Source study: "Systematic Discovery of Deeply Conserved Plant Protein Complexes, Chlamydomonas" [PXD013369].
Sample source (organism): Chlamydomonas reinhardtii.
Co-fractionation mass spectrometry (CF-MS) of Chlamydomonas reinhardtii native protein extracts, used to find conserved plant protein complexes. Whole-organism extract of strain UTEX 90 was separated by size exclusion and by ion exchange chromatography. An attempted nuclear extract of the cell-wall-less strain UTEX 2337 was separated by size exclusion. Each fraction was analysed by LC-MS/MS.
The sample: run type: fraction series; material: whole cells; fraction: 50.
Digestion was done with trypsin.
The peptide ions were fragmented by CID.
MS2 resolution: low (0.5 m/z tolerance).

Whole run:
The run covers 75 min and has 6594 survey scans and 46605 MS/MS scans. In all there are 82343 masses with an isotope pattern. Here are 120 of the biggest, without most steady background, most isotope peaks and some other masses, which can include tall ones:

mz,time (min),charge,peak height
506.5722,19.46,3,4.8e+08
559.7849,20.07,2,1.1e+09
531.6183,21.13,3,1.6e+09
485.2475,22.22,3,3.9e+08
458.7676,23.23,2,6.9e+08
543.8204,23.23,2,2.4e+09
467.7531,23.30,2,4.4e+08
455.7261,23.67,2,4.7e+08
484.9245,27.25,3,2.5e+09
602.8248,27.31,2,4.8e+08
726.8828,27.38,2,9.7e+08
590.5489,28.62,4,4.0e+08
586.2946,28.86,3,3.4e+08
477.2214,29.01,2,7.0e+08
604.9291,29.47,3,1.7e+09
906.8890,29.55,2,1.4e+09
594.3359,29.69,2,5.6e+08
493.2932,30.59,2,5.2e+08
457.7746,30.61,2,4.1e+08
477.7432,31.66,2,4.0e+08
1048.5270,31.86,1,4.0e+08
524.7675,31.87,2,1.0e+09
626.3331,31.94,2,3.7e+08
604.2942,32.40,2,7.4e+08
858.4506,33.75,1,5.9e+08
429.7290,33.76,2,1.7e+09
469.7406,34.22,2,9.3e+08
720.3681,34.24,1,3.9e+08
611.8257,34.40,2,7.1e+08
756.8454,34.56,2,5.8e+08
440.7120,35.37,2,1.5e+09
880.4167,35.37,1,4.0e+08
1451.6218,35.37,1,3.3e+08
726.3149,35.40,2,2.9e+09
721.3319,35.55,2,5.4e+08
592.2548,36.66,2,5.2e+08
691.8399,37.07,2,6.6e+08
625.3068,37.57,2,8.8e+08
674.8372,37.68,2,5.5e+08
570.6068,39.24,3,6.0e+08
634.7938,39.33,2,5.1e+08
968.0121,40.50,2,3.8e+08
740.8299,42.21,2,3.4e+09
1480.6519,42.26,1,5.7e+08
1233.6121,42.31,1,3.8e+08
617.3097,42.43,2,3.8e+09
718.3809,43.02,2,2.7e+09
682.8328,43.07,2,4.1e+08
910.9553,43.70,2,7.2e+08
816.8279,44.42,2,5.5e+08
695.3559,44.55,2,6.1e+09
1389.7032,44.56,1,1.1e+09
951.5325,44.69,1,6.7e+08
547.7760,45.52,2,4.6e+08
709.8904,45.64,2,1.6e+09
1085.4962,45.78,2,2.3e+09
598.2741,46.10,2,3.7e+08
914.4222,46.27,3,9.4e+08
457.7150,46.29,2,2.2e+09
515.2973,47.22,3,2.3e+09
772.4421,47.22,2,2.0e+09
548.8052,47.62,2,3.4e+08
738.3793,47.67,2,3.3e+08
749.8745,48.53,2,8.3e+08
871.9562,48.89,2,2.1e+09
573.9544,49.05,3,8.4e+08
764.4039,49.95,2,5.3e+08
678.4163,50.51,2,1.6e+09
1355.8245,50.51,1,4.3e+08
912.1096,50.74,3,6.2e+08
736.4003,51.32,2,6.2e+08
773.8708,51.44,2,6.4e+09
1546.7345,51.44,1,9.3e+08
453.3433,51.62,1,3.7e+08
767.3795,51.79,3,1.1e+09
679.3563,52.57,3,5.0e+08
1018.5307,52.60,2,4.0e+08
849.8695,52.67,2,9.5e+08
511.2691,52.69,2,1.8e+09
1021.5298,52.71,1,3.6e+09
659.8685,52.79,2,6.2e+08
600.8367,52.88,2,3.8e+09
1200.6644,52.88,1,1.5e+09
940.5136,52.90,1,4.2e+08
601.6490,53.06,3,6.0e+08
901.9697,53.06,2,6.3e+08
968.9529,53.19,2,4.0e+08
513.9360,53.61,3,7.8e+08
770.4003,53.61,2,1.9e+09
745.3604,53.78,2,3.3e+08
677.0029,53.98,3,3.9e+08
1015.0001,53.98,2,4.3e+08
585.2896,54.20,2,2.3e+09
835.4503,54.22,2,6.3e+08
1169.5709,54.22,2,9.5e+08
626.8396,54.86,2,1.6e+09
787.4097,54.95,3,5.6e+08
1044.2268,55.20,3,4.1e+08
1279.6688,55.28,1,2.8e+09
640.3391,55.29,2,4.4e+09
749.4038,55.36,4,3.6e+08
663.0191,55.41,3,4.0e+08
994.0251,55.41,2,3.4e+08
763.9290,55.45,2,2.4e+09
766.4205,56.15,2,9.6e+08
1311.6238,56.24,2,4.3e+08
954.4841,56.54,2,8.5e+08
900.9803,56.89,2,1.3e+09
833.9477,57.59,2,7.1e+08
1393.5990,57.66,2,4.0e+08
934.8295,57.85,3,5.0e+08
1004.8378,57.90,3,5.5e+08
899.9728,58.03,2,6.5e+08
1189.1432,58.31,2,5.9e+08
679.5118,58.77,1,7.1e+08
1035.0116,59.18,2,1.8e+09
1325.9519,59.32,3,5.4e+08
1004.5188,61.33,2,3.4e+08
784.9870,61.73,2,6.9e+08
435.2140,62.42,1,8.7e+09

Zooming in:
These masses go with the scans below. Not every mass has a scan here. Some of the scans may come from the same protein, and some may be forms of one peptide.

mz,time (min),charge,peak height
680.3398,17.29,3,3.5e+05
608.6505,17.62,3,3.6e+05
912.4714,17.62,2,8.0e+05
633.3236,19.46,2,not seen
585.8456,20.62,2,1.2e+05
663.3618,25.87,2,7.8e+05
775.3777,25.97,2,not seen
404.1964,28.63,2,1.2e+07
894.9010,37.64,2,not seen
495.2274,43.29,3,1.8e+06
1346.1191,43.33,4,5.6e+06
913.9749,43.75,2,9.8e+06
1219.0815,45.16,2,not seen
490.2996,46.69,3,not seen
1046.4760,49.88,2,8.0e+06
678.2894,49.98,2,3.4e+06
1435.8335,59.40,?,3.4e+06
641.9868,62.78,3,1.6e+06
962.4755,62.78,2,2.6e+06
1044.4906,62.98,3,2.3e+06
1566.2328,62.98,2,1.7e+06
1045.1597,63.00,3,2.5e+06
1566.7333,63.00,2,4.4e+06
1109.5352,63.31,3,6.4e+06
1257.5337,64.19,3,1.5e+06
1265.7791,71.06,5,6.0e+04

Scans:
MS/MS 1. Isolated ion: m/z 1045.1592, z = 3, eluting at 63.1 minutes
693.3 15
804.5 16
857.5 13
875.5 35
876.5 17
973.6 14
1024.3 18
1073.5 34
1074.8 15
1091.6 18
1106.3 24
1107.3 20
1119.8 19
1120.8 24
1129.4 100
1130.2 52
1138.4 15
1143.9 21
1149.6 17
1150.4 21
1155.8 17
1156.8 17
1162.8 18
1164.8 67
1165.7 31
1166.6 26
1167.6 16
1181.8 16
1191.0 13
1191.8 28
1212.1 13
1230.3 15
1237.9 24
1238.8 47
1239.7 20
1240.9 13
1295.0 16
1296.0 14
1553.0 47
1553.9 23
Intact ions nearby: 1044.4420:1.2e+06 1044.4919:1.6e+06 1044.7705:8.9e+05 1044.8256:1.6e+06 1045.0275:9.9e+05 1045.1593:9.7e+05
Match: DVISELFAPYMEDGTIIAGTDSITC(cam)NGNK as its M+2 isotope [toss-up, 55%]; or something unlisted [toss-up, 45%]
From: Pherophorin domain-containing protein (CHLRE_05g238650v5, A0A2K3DT03), if the peptide is right
Fragment assignments: [(693.3, "y6"), (804.5, "b7"), (857.5, "b8-H2O"), (875.5, "b8"), (876.5, "b8 isotope"), (1091.6, "y10-H2O"), (1129.4, "y21^2+"), (1149.6, "y11-NH3"), (1155.8, "y22-H2O^2+"), (1164.8, "y22^2+"), (1295.0, "y24^2+")]

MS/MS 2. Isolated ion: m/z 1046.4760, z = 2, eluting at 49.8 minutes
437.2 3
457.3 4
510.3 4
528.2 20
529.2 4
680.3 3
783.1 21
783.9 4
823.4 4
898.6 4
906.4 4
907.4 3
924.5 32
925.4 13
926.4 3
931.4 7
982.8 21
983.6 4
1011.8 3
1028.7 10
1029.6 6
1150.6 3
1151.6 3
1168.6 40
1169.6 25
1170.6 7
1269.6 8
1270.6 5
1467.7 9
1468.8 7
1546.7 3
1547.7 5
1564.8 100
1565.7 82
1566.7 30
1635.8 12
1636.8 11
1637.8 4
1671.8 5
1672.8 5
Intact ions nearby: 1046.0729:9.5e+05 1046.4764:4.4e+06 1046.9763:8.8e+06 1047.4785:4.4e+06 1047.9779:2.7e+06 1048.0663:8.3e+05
Match: AGPAC(cam)APPTTPFPFC(cam)VC(cam)NK [near certain, 99%]
From: Pherophorin domain-containing protein (CHLRE_05g238650v5, A0A2K3DT03)
Fragment assignments: [(457.3, "b5"), (510.3, "b6-H2O"), (528.2, "b6"), (529.2, "b6 isotope"), (680.3, "y5"), (783.1, "y13^2+"), (823.4, "b9"), (898.6, "y15^2+"), (924.5, "y7 or b10"), (982.8, "y17^2+"), (1150.6, "b12-H2O"), (1168.6, "y9"), (1169.6, "y9 isotope"), (1269.6, "y10"), (1270.6, "y10 isotope"), (1467.7, "y12"), (1468.8, "y12 isotope"), (1546.7, "y13-H2O"), (1547.7, "y13-NH3"), (1564.8, "y13"), (1565.7, "y13 isotope"), (1635.8, "y14"), (1636.8, "y14 isotope"), (1671.8, "b16"), (1672.8, "b16 isotope")]

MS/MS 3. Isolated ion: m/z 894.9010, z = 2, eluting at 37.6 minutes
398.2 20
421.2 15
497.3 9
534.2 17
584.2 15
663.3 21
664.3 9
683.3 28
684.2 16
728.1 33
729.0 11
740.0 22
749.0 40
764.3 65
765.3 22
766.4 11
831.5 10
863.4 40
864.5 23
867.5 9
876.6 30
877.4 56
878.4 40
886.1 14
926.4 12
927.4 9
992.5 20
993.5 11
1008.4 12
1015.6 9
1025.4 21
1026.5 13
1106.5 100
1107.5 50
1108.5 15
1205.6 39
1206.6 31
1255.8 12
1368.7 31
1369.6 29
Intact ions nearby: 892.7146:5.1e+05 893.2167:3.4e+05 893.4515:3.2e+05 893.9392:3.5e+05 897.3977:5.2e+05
Match: YEQYVNEVTEEETR [near certain, 99%]
From: MEKHLA domain-containing protein (CHLRE_17g721650v5, A0A2K3CQC0)
Fragment assignments: [(421.2, "b3"), (534.2, "y4"), (584.2, "b4"), (663.3, "y5"), (664.3, "y5 isotope"), (683.3, "b5"), (684.2, "b5 isotope"), (740.0, "y12-H2O^2+"), (749.0, "y12^2+"), (764.3, "y6"), (765.3, "y6 isotope"), (863.4, "y7"), (864.5, "y7 isotope"), (886.1, "precursor-H2O^2+"), (926.4, "b7"), (992.5, "y8"), (993.5, "y8 isotope"), (1008.4, "b8-NH3"), (1025.4, "b8"), (1026.5, "b8 isotope"), (1106.5, "y9"), (1107.5, "y9 isotope"), (1205.6, "y10"), (1206.6, "y10 isotope"), (1368.7, "y11"), (1369.6, "y11 isotope")]

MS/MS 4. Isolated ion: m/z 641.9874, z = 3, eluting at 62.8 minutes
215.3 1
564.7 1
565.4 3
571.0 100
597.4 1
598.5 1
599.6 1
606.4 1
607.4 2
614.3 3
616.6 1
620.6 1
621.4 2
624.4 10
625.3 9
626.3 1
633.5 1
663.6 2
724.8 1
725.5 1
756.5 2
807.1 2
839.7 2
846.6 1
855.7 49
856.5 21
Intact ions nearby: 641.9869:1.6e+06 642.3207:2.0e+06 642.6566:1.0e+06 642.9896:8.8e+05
Match: DVPTWVEELLHDLDSR [very likely, 90%]
From: 38 kDa RNA-binding protein (RB38, Q6EMK7)
Fragment assignments: [(571.0, "y14^3+"), (614.3, "y10^2+"), (855.7, "y14^2+ or y7")]

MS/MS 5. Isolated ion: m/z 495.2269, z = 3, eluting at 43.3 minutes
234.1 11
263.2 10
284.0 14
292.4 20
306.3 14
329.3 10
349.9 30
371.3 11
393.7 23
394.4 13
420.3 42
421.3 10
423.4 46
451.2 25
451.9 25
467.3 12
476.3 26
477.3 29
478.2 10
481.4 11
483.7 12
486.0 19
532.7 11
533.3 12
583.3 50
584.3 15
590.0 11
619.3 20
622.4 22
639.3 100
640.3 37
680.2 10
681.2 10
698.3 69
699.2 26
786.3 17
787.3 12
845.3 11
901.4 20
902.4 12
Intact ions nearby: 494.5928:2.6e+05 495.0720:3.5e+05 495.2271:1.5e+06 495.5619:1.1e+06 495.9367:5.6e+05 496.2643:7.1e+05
Match: KAEFYFDYNMR [near certain, 99%]
From: Pherophorin domain-containing protein (CHLRE_05g238650v5, A0A2K3DT03)
Fragment assignments: [(292.4, "y4^2+"), (306.3, "y2"), (329.3, "b3"), (349.9, "y5^2+"), (393.7, "b6^2+"), (420.3, "y3"), (421.3, "y3 isotope"), (423.4, "y6^2+"), (451.2, "b7^2+"), (476.3, "b4"), (532.7, "b8^2+"), (583.3, "y4"), (584.3, "y4 isotope"), (590.0, "b9^2+"), (639.3, "b5"), (640.3, "b5 isotope"), (680.2, "y5-H2O"), (698.3, "y5"), (699.2, "y5 isotope"), (786.3, "b6"), (845.3, "y6"), (901.4, "b7"), (902.4, "b7 isotope")]

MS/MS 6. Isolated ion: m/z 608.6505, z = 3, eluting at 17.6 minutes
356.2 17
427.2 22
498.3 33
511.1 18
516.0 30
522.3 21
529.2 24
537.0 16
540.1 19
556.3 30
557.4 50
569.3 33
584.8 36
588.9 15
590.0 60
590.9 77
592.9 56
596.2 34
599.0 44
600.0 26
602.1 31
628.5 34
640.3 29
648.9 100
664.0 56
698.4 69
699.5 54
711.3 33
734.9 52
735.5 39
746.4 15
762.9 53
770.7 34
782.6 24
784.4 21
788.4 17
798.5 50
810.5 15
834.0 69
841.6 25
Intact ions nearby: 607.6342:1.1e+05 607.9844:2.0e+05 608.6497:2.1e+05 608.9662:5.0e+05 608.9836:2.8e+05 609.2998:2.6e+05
Match: AAAAAAAAAAPAAQQQQQSK [very likely, 90%]
From: MEKHLA domain-containing protein (CHLRE_17g721650v5, A0A2K3CQC0)
Fragment assignments: [(356.2, "b5 or b10^2+"), (427.2, "b6"), (498.3, "b7"), (540.1, "b14^2+"), (557.4, "y10^2+"), (569.3, "b8"), (592.9, "y11^2+"), (628.5, "y12^2+"), (640.3, "b9"), (664.0, "y13^2+"), (711.3, "b10"), (734.9, "y15^2+"), (746.4, "y6"), (770.7, "y16^2+"), (841.6, "y18^2+")]

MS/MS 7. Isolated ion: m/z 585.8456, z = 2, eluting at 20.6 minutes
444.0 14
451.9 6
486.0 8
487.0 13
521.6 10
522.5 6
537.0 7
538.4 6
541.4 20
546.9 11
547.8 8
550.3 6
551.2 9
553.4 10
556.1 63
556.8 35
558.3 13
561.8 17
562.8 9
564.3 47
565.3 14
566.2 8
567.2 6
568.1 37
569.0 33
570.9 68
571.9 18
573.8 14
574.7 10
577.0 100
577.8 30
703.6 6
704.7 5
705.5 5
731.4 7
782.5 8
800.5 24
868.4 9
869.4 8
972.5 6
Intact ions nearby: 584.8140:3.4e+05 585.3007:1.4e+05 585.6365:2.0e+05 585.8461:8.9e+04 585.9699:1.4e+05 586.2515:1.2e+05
Match: VVAAVEEGLRK [very likely, 90%]
From: Radical SAM core domain-containing protein (CHLRE_09g390801v5, A0A2K3DE43)
Fragment assignments: [(487.0, "y9^2+"), (551.2, "b6-H2O"), (577.0, "precursor-H2O^2+"), (731.4, "y6"), (868.4, "b9"), (972.5, "y9")]

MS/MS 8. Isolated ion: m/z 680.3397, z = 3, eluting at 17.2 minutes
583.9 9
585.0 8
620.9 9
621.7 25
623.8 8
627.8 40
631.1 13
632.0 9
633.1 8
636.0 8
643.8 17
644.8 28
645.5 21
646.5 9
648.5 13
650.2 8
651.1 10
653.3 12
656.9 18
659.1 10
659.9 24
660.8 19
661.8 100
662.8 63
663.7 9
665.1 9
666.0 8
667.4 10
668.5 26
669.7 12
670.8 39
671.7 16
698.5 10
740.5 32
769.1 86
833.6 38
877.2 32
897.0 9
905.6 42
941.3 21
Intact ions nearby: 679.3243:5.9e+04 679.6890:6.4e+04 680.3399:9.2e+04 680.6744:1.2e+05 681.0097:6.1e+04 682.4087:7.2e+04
Match: ASAGSEGPAAEGPASTSAAPKPK [very likely, 90%]
From: Uncharacterized protein (CHLRE_06g307850v5, A0A2K3DRH5)
Fragment assignments: [(620.9, "y13^2+ or b15^2+"), (627.8, "y21^3+"), (698.5, "y7"), (740.5, "y16^2+"), (769.1, "y17^2+"), (833.6, "y18^2+"), (877.2, "y19^2+"), (905.6, "y20^2+"), (941.3, "y21^2+")]

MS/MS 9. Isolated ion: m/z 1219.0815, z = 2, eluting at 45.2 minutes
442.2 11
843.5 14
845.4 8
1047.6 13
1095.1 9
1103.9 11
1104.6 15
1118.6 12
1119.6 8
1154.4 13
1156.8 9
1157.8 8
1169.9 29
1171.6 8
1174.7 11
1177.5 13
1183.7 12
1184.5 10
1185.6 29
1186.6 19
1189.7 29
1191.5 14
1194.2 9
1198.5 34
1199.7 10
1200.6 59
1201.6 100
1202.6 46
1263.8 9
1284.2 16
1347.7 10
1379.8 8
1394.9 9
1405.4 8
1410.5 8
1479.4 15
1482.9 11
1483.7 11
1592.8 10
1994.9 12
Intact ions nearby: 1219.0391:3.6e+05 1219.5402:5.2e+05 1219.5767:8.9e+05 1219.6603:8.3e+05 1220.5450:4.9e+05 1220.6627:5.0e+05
Match: DDPSNSSAASSASAAATTGAAGTSLLR [very likely, 90%]
From: Arf-GAP domain-containing protein (CHLRE_06g304750v5, A0A2K3DR86)
Fragment assignments: [(845.4, "b9"), (1047.6, "y11"), (1095.1, "y25-H2O^2+"), (1118.6, "y12"), (1119.6, "y12 isotope"), (1171.6, "y13-H2O"), (1177.5, "b13"), (1189.7, "y13"), (1347.7, "y15"), (1592.8, "y18")]

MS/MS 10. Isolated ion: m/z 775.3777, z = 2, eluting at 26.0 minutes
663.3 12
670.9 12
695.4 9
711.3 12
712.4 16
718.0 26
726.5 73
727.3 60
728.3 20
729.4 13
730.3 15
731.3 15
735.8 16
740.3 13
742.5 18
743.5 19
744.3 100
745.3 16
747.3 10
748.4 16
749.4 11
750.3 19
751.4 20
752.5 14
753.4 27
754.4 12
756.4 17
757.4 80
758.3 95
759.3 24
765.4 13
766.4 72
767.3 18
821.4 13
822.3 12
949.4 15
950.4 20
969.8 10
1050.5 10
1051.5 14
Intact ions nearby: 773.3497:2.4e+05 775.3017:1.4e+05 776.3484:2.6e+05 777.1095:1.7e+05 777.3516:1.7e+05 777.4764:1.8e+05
Match: unknown

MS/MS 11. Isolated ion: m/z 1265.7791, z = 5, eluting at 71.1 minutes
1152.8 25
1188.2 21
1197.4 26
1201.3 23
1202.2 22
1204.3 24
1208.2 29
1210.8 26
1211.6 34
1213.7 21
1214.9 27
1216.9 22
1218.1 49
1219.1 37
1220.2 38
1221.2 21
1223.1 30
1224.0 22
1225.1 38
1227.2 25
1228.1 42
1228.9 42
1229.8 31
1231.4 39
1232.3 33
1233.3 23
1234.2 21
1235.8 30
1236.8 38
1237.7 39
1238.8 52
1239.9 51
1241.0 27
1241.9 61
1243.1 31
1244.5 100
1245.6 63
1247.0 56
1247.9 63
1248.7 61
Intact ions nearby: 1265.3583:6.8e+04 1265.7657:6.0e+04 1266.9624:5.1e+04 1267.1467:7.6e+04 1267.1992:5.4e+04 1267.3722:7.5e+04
Match: unassigned

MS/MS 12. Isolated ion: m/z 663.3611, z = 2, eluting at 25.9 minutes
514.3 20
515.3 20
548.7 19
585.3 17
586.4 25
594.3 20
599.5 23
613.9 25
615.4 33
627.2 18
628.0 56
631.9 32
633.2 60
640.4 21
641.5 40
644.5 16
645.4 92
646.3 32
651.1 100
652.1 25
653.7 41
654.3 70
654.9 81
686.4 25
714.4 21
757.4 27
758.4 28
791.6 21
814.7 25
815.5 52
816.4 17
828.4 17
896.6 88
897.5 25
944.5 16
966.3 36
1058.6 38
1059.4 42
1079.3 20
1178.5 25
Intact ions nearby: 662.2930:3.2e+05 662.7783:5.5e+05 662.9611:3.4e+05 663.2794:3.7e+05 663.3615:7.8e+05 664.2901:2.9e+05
Match: APVNETQAQVLR [near certain, 99%]
From: Radical SAM core domain-containing protein (CHLRE_09g390801v5, A0A2K3DE43)
Fragment assignments: [(515.3, "y4"), (586.4, "y5"), (594.3, "b6-H2O"), (628.0, "y11^2+"), (654.3, "precursor-H2O^2+"), (714.4, "y6"), (815.5, "y7"), (816.4, "y7 isotope"), (944.5, "y8"), (1058.6, "y9")]

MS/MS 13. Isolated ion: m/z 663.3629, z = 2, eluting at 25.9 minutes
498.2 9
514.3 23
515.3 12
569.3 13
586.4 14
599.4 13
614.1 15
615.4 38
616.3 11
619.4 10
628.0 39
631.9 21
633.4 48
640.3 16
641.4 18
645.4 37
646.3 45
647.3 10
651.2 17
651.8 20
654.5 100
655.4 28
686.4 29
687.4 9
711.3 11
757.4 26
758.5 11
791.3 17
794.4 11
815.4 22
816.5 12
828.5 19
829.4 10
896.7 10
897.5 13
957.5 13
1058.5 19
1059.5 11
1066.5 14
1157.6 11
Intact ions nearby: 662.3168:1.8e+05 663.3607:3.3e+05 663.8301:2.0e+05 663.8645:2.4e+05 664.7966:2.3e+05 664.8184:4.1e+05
The same precursor as scan 12 and at about the same time. The peaks in common include scan 12's y5, y7, y9 and y11^2+.
Match: APVNETQAQVLR [near certain, 99%]
From: Radical SAM core domain-containing protein (CHLRE_09g390801v5, A0A2K3DE43)
Fragment assignments: [(498.2, "y4-NH3"), (569.3, "y5-NH3"), (586.4, "y5"), (628.0, "y11^2+"), (654.5, "precursor-H2O^2+"), (794.4, "b8-NH3"), (815.4, "y7"), (816.5, "y7 isotope"), (1058.5, "y9"), (1059.5, "y9 isotope"), (1157.6, "y10")]

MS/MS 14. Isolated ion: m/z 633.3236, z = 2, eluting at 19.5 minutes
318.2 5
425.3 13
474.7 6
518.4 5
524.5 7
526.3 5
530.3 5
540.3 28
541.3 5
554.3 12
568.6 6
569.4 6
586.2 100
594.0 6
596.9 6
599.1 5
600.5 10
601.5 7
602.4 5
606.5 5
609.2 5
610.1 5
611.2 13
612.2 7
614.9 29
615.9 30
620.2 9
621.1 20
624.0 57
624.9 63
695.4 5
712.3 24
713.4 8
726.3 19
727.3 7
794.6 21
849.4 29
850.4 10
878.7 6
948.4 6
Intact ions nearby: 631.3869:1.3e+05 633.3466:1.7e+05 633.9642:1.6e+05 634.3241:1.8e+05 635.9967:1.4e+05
Match: not identified

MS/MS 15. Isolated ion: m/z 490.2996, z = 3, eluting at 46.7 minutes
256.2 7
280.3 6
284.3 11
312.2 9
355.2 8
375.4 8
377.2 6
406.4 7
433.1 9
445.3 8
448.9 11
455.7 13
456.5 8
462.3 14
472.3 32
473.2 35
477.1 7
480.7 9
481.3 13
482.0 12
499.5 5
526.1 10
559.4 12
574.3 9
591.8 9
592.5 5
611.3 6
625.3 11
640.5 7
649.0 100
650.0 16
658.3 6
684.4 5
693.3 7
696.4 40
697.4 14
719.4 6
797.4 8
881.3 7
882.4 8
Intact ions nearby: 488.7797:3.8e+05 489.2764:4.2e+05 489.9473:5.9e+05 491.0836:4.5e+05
Match: VALNGAPSSLRLLR as its M+2 isotope [toss-up, 55%]; or IRVESLLVSPISR [long shot, 20%]; or something unlisted [long shot, 25%]
From: DNA repair protein RecN (CHLRE_07g347600v5, A0A2K3DL26), if the peptide is right
Fragment assignments for the leading candidate: [(256.2, "a3"), (284.3, "b3"), (312.2, "b7^2+"), (433.1, "y12^3+"), (455.7, "b10^2+"), (462.3, "y8-H2O^2+"), (592.5, "y11^2+"), (649.0, "y12^2+"), (684.4, "y13^2+"), (797.4, "b9")]

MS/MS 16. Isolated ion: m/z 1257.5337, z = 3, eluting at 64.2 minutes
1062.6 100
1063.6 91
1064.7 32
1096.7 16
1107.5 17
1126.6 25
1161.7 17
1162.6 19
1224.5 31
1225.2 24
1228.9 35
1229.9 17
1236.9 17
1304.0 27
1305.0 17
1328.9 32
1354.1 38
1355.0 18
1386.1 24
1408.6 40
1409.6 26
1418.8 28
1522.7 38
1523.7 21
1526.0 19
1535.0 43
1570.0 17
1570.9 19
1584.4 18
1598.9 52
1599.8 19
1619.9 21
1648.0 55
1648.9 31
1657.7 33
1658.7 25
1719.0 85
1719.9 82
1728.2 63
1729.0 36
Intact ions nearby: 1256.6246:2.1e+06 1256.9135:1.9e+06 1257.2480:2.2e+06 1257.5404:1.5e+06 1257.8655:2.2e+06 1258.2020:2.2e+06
Match: SGTTLADFSMDPDGYVWGSLFNPDQSC(cam)C(cam)PTFPAE as its M+1 isotope [toss-up, 60%]; or something unlisted [toss-up, 40%]
From: Pherophorin domain-containing protein (CHLRE_05g238650v5, A0A2K3DT03), if the peptide is right
Fragment assignments: [(1126.6, "b11"), (1386.1, "b26-H2O^2+"), (1408.6, "y12"), (1409.6, "y12 isotope"), (1522.7, "y13"), (1523.7, "y13 isotope"), (1657.7, "b16"), (1658.7, "b16 isotope"), (1719.0, "b31-H2O^2+"), (1728.2, "b31^2+")]

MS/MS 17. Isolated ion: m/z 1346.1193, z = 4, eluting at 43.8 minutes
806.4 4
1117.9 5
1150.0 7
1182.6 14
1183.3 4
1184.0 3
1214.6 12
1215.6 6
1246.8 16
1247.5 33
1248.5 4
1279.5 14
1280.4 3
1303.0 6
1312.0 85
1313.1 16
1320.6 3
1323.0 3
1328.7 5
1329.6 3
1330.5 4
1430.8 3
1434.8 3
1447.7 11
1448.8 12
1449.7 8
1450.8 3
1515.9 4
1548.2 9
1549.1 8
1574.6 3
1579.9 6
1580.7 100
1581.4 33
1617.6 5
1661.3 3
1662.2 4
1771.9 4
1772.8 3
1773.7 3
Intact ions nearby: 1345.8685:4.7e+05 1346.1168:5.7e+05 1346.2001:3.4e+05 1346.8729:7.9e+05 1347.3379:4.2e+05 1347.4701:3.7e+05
Match: unknown

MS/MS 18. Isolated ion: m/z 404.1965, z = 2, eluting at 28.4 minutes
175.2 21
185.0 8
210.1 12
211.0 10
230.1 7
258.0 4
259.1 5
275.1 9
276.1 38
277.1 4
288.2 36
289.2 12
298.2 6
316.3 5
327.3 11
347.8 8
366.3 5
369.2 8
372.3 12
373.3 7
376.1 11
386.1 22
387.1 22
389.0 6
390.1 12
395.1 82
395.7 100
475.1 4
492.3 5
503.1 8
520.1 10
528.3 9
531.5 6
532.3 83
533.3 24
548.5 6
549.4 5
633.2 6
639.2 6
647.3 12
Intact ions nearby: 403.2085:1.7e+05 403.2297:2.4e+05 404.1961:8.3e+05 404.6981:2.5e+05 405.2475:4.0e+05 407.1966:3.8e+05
Match: SSLDETR [long shot, 30%]; or something unlisted [likely, 70%]
From: Uncharacterized protein (CHLRE_12g495000v5, A0A2K3D1Z4), if the peptide is right
Fragment assignments: [(175.2, "y1 or b2"), (259.1, "y2-NH3"), (276.1, "y2"), (288.2, "b3"), (395.1, "precursor-H2O^2+"), (520.1, "y4"), (532.3, "b5"), (533.3, "b5 isotope")]

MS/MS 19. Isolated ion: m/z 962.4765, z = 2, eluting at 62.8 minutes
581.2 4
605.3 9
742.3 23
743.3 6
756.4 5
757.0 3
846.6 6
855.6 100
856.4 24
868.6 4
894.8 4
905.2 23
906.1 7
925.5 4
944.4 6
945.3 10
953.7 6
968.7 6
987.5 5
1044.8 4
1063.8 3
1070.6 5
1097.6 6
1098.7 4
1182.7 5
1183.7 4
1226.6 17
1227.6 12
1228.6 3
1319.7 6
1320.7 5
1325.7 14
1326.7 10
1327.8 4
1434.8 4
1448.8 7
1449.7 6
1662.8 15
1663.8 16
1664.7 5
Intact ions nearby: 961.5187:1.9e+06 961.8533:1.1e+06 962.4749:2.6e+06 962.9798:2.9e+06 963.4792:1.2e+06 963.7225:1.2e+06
Match: DVPTWVEELLHDLDSR [near certain, 99%]
From: 38 kDa RNA-binding protein (RB38, Q6EMK7)
Fragment assignments: [(581.2, "b5-H2O"), (605.3, "y5"), (742.3, "y6"), (743.3, "y6 isotope"), (756.4, "y12^2+"), (855.6, "y14^2+"), (905.2, "y15^2+"), (953.7, "precursor-H2O^2+"), (1097.6, "y9"), (1098.7, "y9 isotope"), (1182.7, "b10"), (1183.7, "b10 isotope"), (1226.6, "y10"), (1227.6, "y10 isotope"), (1319.7, "b11"), (1320.7, "b11 isotope"), (1325.7, "y11"), (1326.7, "y11 isotope"), (1434.8, "b12"), (1662.8, "b14"), (1663.8, "b14 isotope")]

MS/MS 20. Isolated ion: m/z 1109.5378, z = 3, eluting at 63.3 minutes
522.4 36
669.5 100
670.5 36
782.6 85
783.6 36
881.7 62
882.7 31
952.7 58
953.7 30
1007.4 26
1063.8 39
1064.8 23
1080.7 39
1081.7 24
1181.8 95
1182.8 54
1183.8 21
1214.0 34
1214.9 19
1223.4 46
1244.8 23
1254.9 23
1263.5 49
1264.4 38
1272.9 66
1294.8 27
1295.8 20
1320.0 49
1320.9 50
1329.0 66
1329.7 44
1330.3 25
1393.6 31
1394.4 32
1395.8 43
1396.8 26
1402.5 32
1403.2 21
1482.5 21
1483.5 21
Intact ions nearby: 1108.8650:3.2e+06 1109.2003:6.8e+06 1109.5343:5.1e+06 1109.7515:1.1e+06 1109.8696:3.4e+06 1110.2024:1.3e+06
Match: unassigned

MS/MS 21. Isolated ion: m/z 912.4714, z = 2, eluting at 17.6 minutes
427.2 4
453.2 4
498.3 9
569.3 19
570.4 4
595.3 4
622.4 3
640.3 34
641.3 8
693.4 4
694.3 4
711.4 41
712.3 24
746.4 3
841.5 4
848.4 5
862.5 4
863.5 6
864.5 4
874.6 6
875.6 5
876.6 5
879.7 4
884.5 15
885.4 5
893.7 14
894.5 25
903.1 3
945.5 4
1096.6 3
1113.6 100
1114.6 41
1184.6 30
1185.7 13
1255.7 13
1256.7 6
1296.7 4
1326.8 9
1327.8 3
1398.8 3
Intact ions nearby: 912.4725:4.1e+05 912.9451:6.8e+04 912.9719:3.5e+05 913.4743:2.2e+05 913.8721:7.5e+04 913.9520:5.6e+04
The same neutral mass as scan 6, at another charge and at about the same time. Shared peaks include scan 6's b6, b7, b8, b9, b10, y6 and y18^2+.
Match: AAAAAAAAAAPAAQQQQQSK [near certain, 99%]
From: MEKHLA domain-containing protein (CHLRE_17g721650v5, A0A2K3CQC0)
Fragment assignments: [(427.2, "b6"), (498.3, "b7"), (569.3, "b8"), (570.4, "b8 isotope"), (622.4, "b9-H2O"), (640.3, "b9"), (641.3, "b9 isotope"), (693.4, "b10-H2O"), (711.4, "b10"), (712.3, "b10 isotope"), (746.4, "y6"), (841.5, "y18^2+"), (862.5, "b12-NH3"), (874.6, "y7"), (945.5, "y8"), (1096.6, "y10-NH3"), (1113.6, "y10"), (1114.6, "y10 isotope"), (1184.6, "y11"), (1185.7, "y11 isotope"), (1255.7, "y12"), (1256.7, "y12 isotope"), (1326.8, "y13"), (1327.8, "y13 isotope")]

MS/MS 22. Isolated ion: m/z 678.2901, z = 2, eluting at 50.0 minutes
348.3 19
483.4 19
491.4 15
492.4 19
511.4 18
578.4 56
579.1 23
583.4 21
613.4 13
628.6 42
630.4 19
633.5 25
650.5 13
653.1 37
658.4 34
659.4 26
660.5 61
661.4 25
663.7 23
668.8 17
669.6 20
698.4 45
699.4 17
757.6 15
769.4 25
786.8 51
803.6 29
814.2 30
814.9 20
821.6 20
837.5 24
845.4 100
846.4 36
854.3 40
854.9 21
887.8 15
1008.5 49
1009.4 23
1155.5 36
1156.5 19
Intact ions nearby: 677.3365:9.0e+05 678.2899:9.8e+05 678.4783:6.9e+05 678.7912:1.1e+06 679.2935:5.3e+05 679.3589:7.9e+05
Compared with scan 5, the neutral mass is about 128.09 Da lighter. The peaks in common include that scan's y4, y5 and y6. Shifted by that mass: scan 5's b4 to 348.3 (b3 here), b5 to 511.4 (b4 here), b6 to 658.4 (b5 here).
Match: AEFYFDYNMR [near certain, 99%]
From: Pherophorin domain-containing protein (CHLRE_05g238650v5, A0A2K3DT03)
Fragment assignments: [(348.3, "b3"), (511.4, "b4"), (578.4, "y8^2+"), (583.4, "y4"), (630.4, "a5"), (658.4, "b5"), (669.6, "precursor-H2O^2+"), (698.4, "y5"), (699.4, "y5 isotope"), (845.4, "y6"), (846.4, "y6 isotope"), (1008.5, "y7"), (1009.4, "y7 isotope"), (1155.5, "y8"), (1156.5, "y8 isotope")]

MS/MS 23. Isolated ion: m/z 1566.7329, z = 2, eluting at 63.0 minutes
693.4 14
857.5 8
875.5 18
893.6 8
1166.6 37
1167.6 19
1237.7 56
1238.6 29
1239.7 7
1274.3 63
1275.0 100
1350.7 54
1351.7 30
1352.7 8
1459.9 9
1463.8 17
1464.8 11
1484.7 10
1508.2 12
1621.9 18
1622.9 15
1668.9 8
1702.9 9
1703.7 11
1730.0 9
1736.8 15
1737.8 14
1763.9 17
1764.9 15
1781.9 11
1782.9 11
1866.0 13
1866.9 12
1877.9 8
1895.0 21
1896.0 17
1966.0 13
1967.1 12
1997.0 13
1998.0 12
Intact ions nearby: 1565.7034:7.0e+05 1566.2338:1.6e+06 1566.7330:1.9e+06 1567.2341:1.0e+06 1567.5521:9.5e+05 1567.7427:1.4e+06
Match: DVISELFAPYMEDGTIIAGTDSITC(cam)NGNK as its M+1 isotope [very likely, 90%]
From: Pherophorin domain-containing protein (CHLRE_05g238650v5, A0A2K3DT03)
Fragment assignments: [(693.4, "y6"), (857.5, "b8-H2O"), (875.5, "b8"), (893.6, "y8"), (1166.6, "y11"), (1167.6, "y11 isotope"), (1237.7, "y12"), (1238.6, "y12 isotope"), (1350.7, "y13"), (1351.7, "y13 isotope"), (1463.8, "y14"), (1464.8, "y14 isotope"), (1621.9, "y16"), (1622.9, "y16 isotope"), (1668.9, "b15"), (1736.8, "y17"), (1737.8, "y17 isotope"), (1763.9, "b16-H2O"), (1764.9, "b16-H2O isotope"), (1781.9, "b16"), (1782.9, "b16 isotope"), (1866.0, "y18"), (1866.9, "y18 isotope"), (1877.9, "b17-NH3"), (1895.0, "b17"), (1896.0, "b17 isotope"), (1966.0, "b18"), (1967.1, "b18 isotope"), (1997.0, "y19"), (1998.0, "y19 isotope")]

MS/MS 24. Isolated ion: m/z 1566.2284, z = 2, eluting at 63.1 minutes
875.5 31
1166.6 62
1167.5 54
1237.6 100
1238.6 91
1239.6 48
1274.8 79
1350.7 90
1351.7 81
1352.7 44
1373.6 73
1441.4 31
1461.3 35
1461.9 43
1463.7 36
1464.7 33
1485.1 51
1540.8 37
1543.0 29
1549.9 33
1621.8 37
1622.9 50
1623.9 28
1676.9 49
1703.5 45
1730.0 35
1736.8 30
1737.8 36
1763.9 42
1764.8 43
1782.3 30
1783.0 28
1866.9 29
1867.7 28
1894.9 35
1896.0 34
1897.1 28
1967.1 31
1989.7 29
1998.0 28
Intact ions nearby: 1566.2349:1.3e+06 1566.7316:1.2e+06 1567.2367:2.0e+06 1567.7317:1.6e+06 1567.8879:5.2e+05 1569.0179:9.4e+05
Match: DVISELFAPYMEDGTIIAGTDSITC(cam)NGNK [very likely, 90%]
From: Pherophorin domain-containing protein (CHLRE_05g238650v5, A0A2K3DT03)
Fragment assignments: [(875.5, "b8"), (1166.6, "y11"), (1167.5, "y11 isotope"), (1237.6, "y12"), (1238.6, "y12 isotope"), (1350.7, "y13"), (1351.7, "y13 isotope"), (1463.7, "y14"), (1464.7, "y14 isotope"), (1621.8, "y16"), (1736.8, "y17"), (1737.8, "y17 isotope"), (1763.9, "b16-H2O"), (1764.8, "b16-H2O isotope"), (1866.9, "a17"), (1894.9, "b17"), (1896.0, "b17 isotope")]

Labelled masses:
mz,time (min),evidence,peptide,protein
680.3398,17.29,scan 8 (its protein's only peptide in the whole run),ASAGSEGPAAEGPASTSAAPKPK,Uncharacterized protein (A0A2K3DRH5) (rests on one peptide)
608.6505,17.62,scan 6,AAAAAAAAAAPAAQQQQQSK,MEKHLA domain-containing protein (A0A2K3CQC0)
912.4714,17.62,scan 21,AAAAAAAAAAPAAQQQQQSK,MEKHLA domain-containing protein (A0A2K3CQC0)
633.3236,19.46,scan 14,unassigned,-
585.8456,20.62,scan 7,VVAAVEEGLRK,Radical SAM core domain-containing protein (A0A2K3DE43)
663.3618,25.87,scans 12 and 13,APVNETQAQVLR,Radical SAM core domain-containing protein (A0A2K3DE43)
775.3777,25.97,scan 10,unassigned,-
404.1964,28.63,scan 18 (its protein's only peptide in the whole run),SSLDETR (only a guess),"Uncharacterized protein (A0A2K3D1Z4), if the peptide is right (rests on one peptide)"
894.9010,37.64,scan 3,YEQYVNEVTEEETR,MEKHLA domain-containing protein (A0A2K3CQC0)
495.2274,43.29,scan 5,KAEFYFDYNMR,Pherophorin domain-containing protein (A0A2K3DT03)
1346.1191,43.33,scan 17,unassigned,-
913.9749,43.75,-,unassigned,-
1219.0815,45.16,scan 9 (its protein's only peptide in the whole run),DDPSNSSAASSASAAATTGAAGTSLLR,Arf-GAP domain-containing protein (A0A2K3DR86) (rests on one peptide)
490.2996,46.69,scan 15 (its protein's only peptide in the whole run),VALNGAPSSLRLLR as its M+2 isotope (uncertain),"DNA repair protein RecN (A0A2K3DL26), if the peptide is right (rests on one peptide)"
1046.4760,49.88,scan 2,AGPAC(cam)APPTTPFPFC(cam)VC(cam)NK,Pherophorin domain-containing protein (A0A2K3DT03)
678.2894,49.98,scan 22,AEFYFDYNMR,Pherophorin domain-containing protein (A0A2K3DT03)
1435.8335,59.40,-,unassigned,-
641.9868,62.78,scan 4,DVPTWVEELLHDLDSR,RB38
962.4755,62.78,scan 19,DVPTWVEELLHDLDSR,RB38
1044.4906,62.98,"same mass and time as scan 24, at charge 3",DVISELFAPYMEDGTIIAGTDSITC(cam)NGNK,Pherophorin domain-containing protein (A0A2K3DT03)
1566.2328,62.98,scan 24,DVISELFAPYMEDGTIIAGTDSITC(cam)NGNK,Pherophorin domain-containing protein (A0A2K3DT03)
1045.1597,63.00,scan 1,DVISELFAPYMEDGTIIAGTDSITC(cam)NGNK as its M+2 isotope (uncertain),"Pherophorin domain-containing protein (A0A2K3DT03), if the peptide is right"
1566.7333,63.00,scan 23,DVISELFAPYMEDGTIIAGTDSITC(cam)NGNK as its M+1 isotope,Pherophorin domain-containing protein (A0A2K3DT03)
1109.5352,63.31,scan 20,unassigned,-
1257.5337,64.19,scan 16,SGTTLADFSMDPDGYVWGSLFNPDQSC(cam)C(cam)PTFPAE as its M+1 isotope (uncertain),"Pherophorin domain-containing protein (A0A2K3DT03), if the peptide is right"
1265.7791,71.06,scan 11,unassigned,-

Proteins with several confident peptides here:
- Scans 2, 5, 22, 23 and 24: 4 peptides of Pherophorin domain-containing protein (CHLRE_05g238650v5, A0A2K3DT03). These scans cover residues 309-337, 398-416 and 460-470 of its 558 residues. Scans 1 and 16 may belong here too.
- Scans 3, 6 and 21: 2 peptides of MEKHLA domain-containing protein (CHLRE_17g721650v5, A0A2K3CQC0). These scans cover residues 268-287 and 344-357 of its 782 residues.
- Scans 7, 12 and 13: 2 peptides of Radical SAM core domain-containing protein (CHLRE_09g390801v5, A0A2K3DE43). These scans cover residues 393-403 and 1051-1062 of its 1099 residues.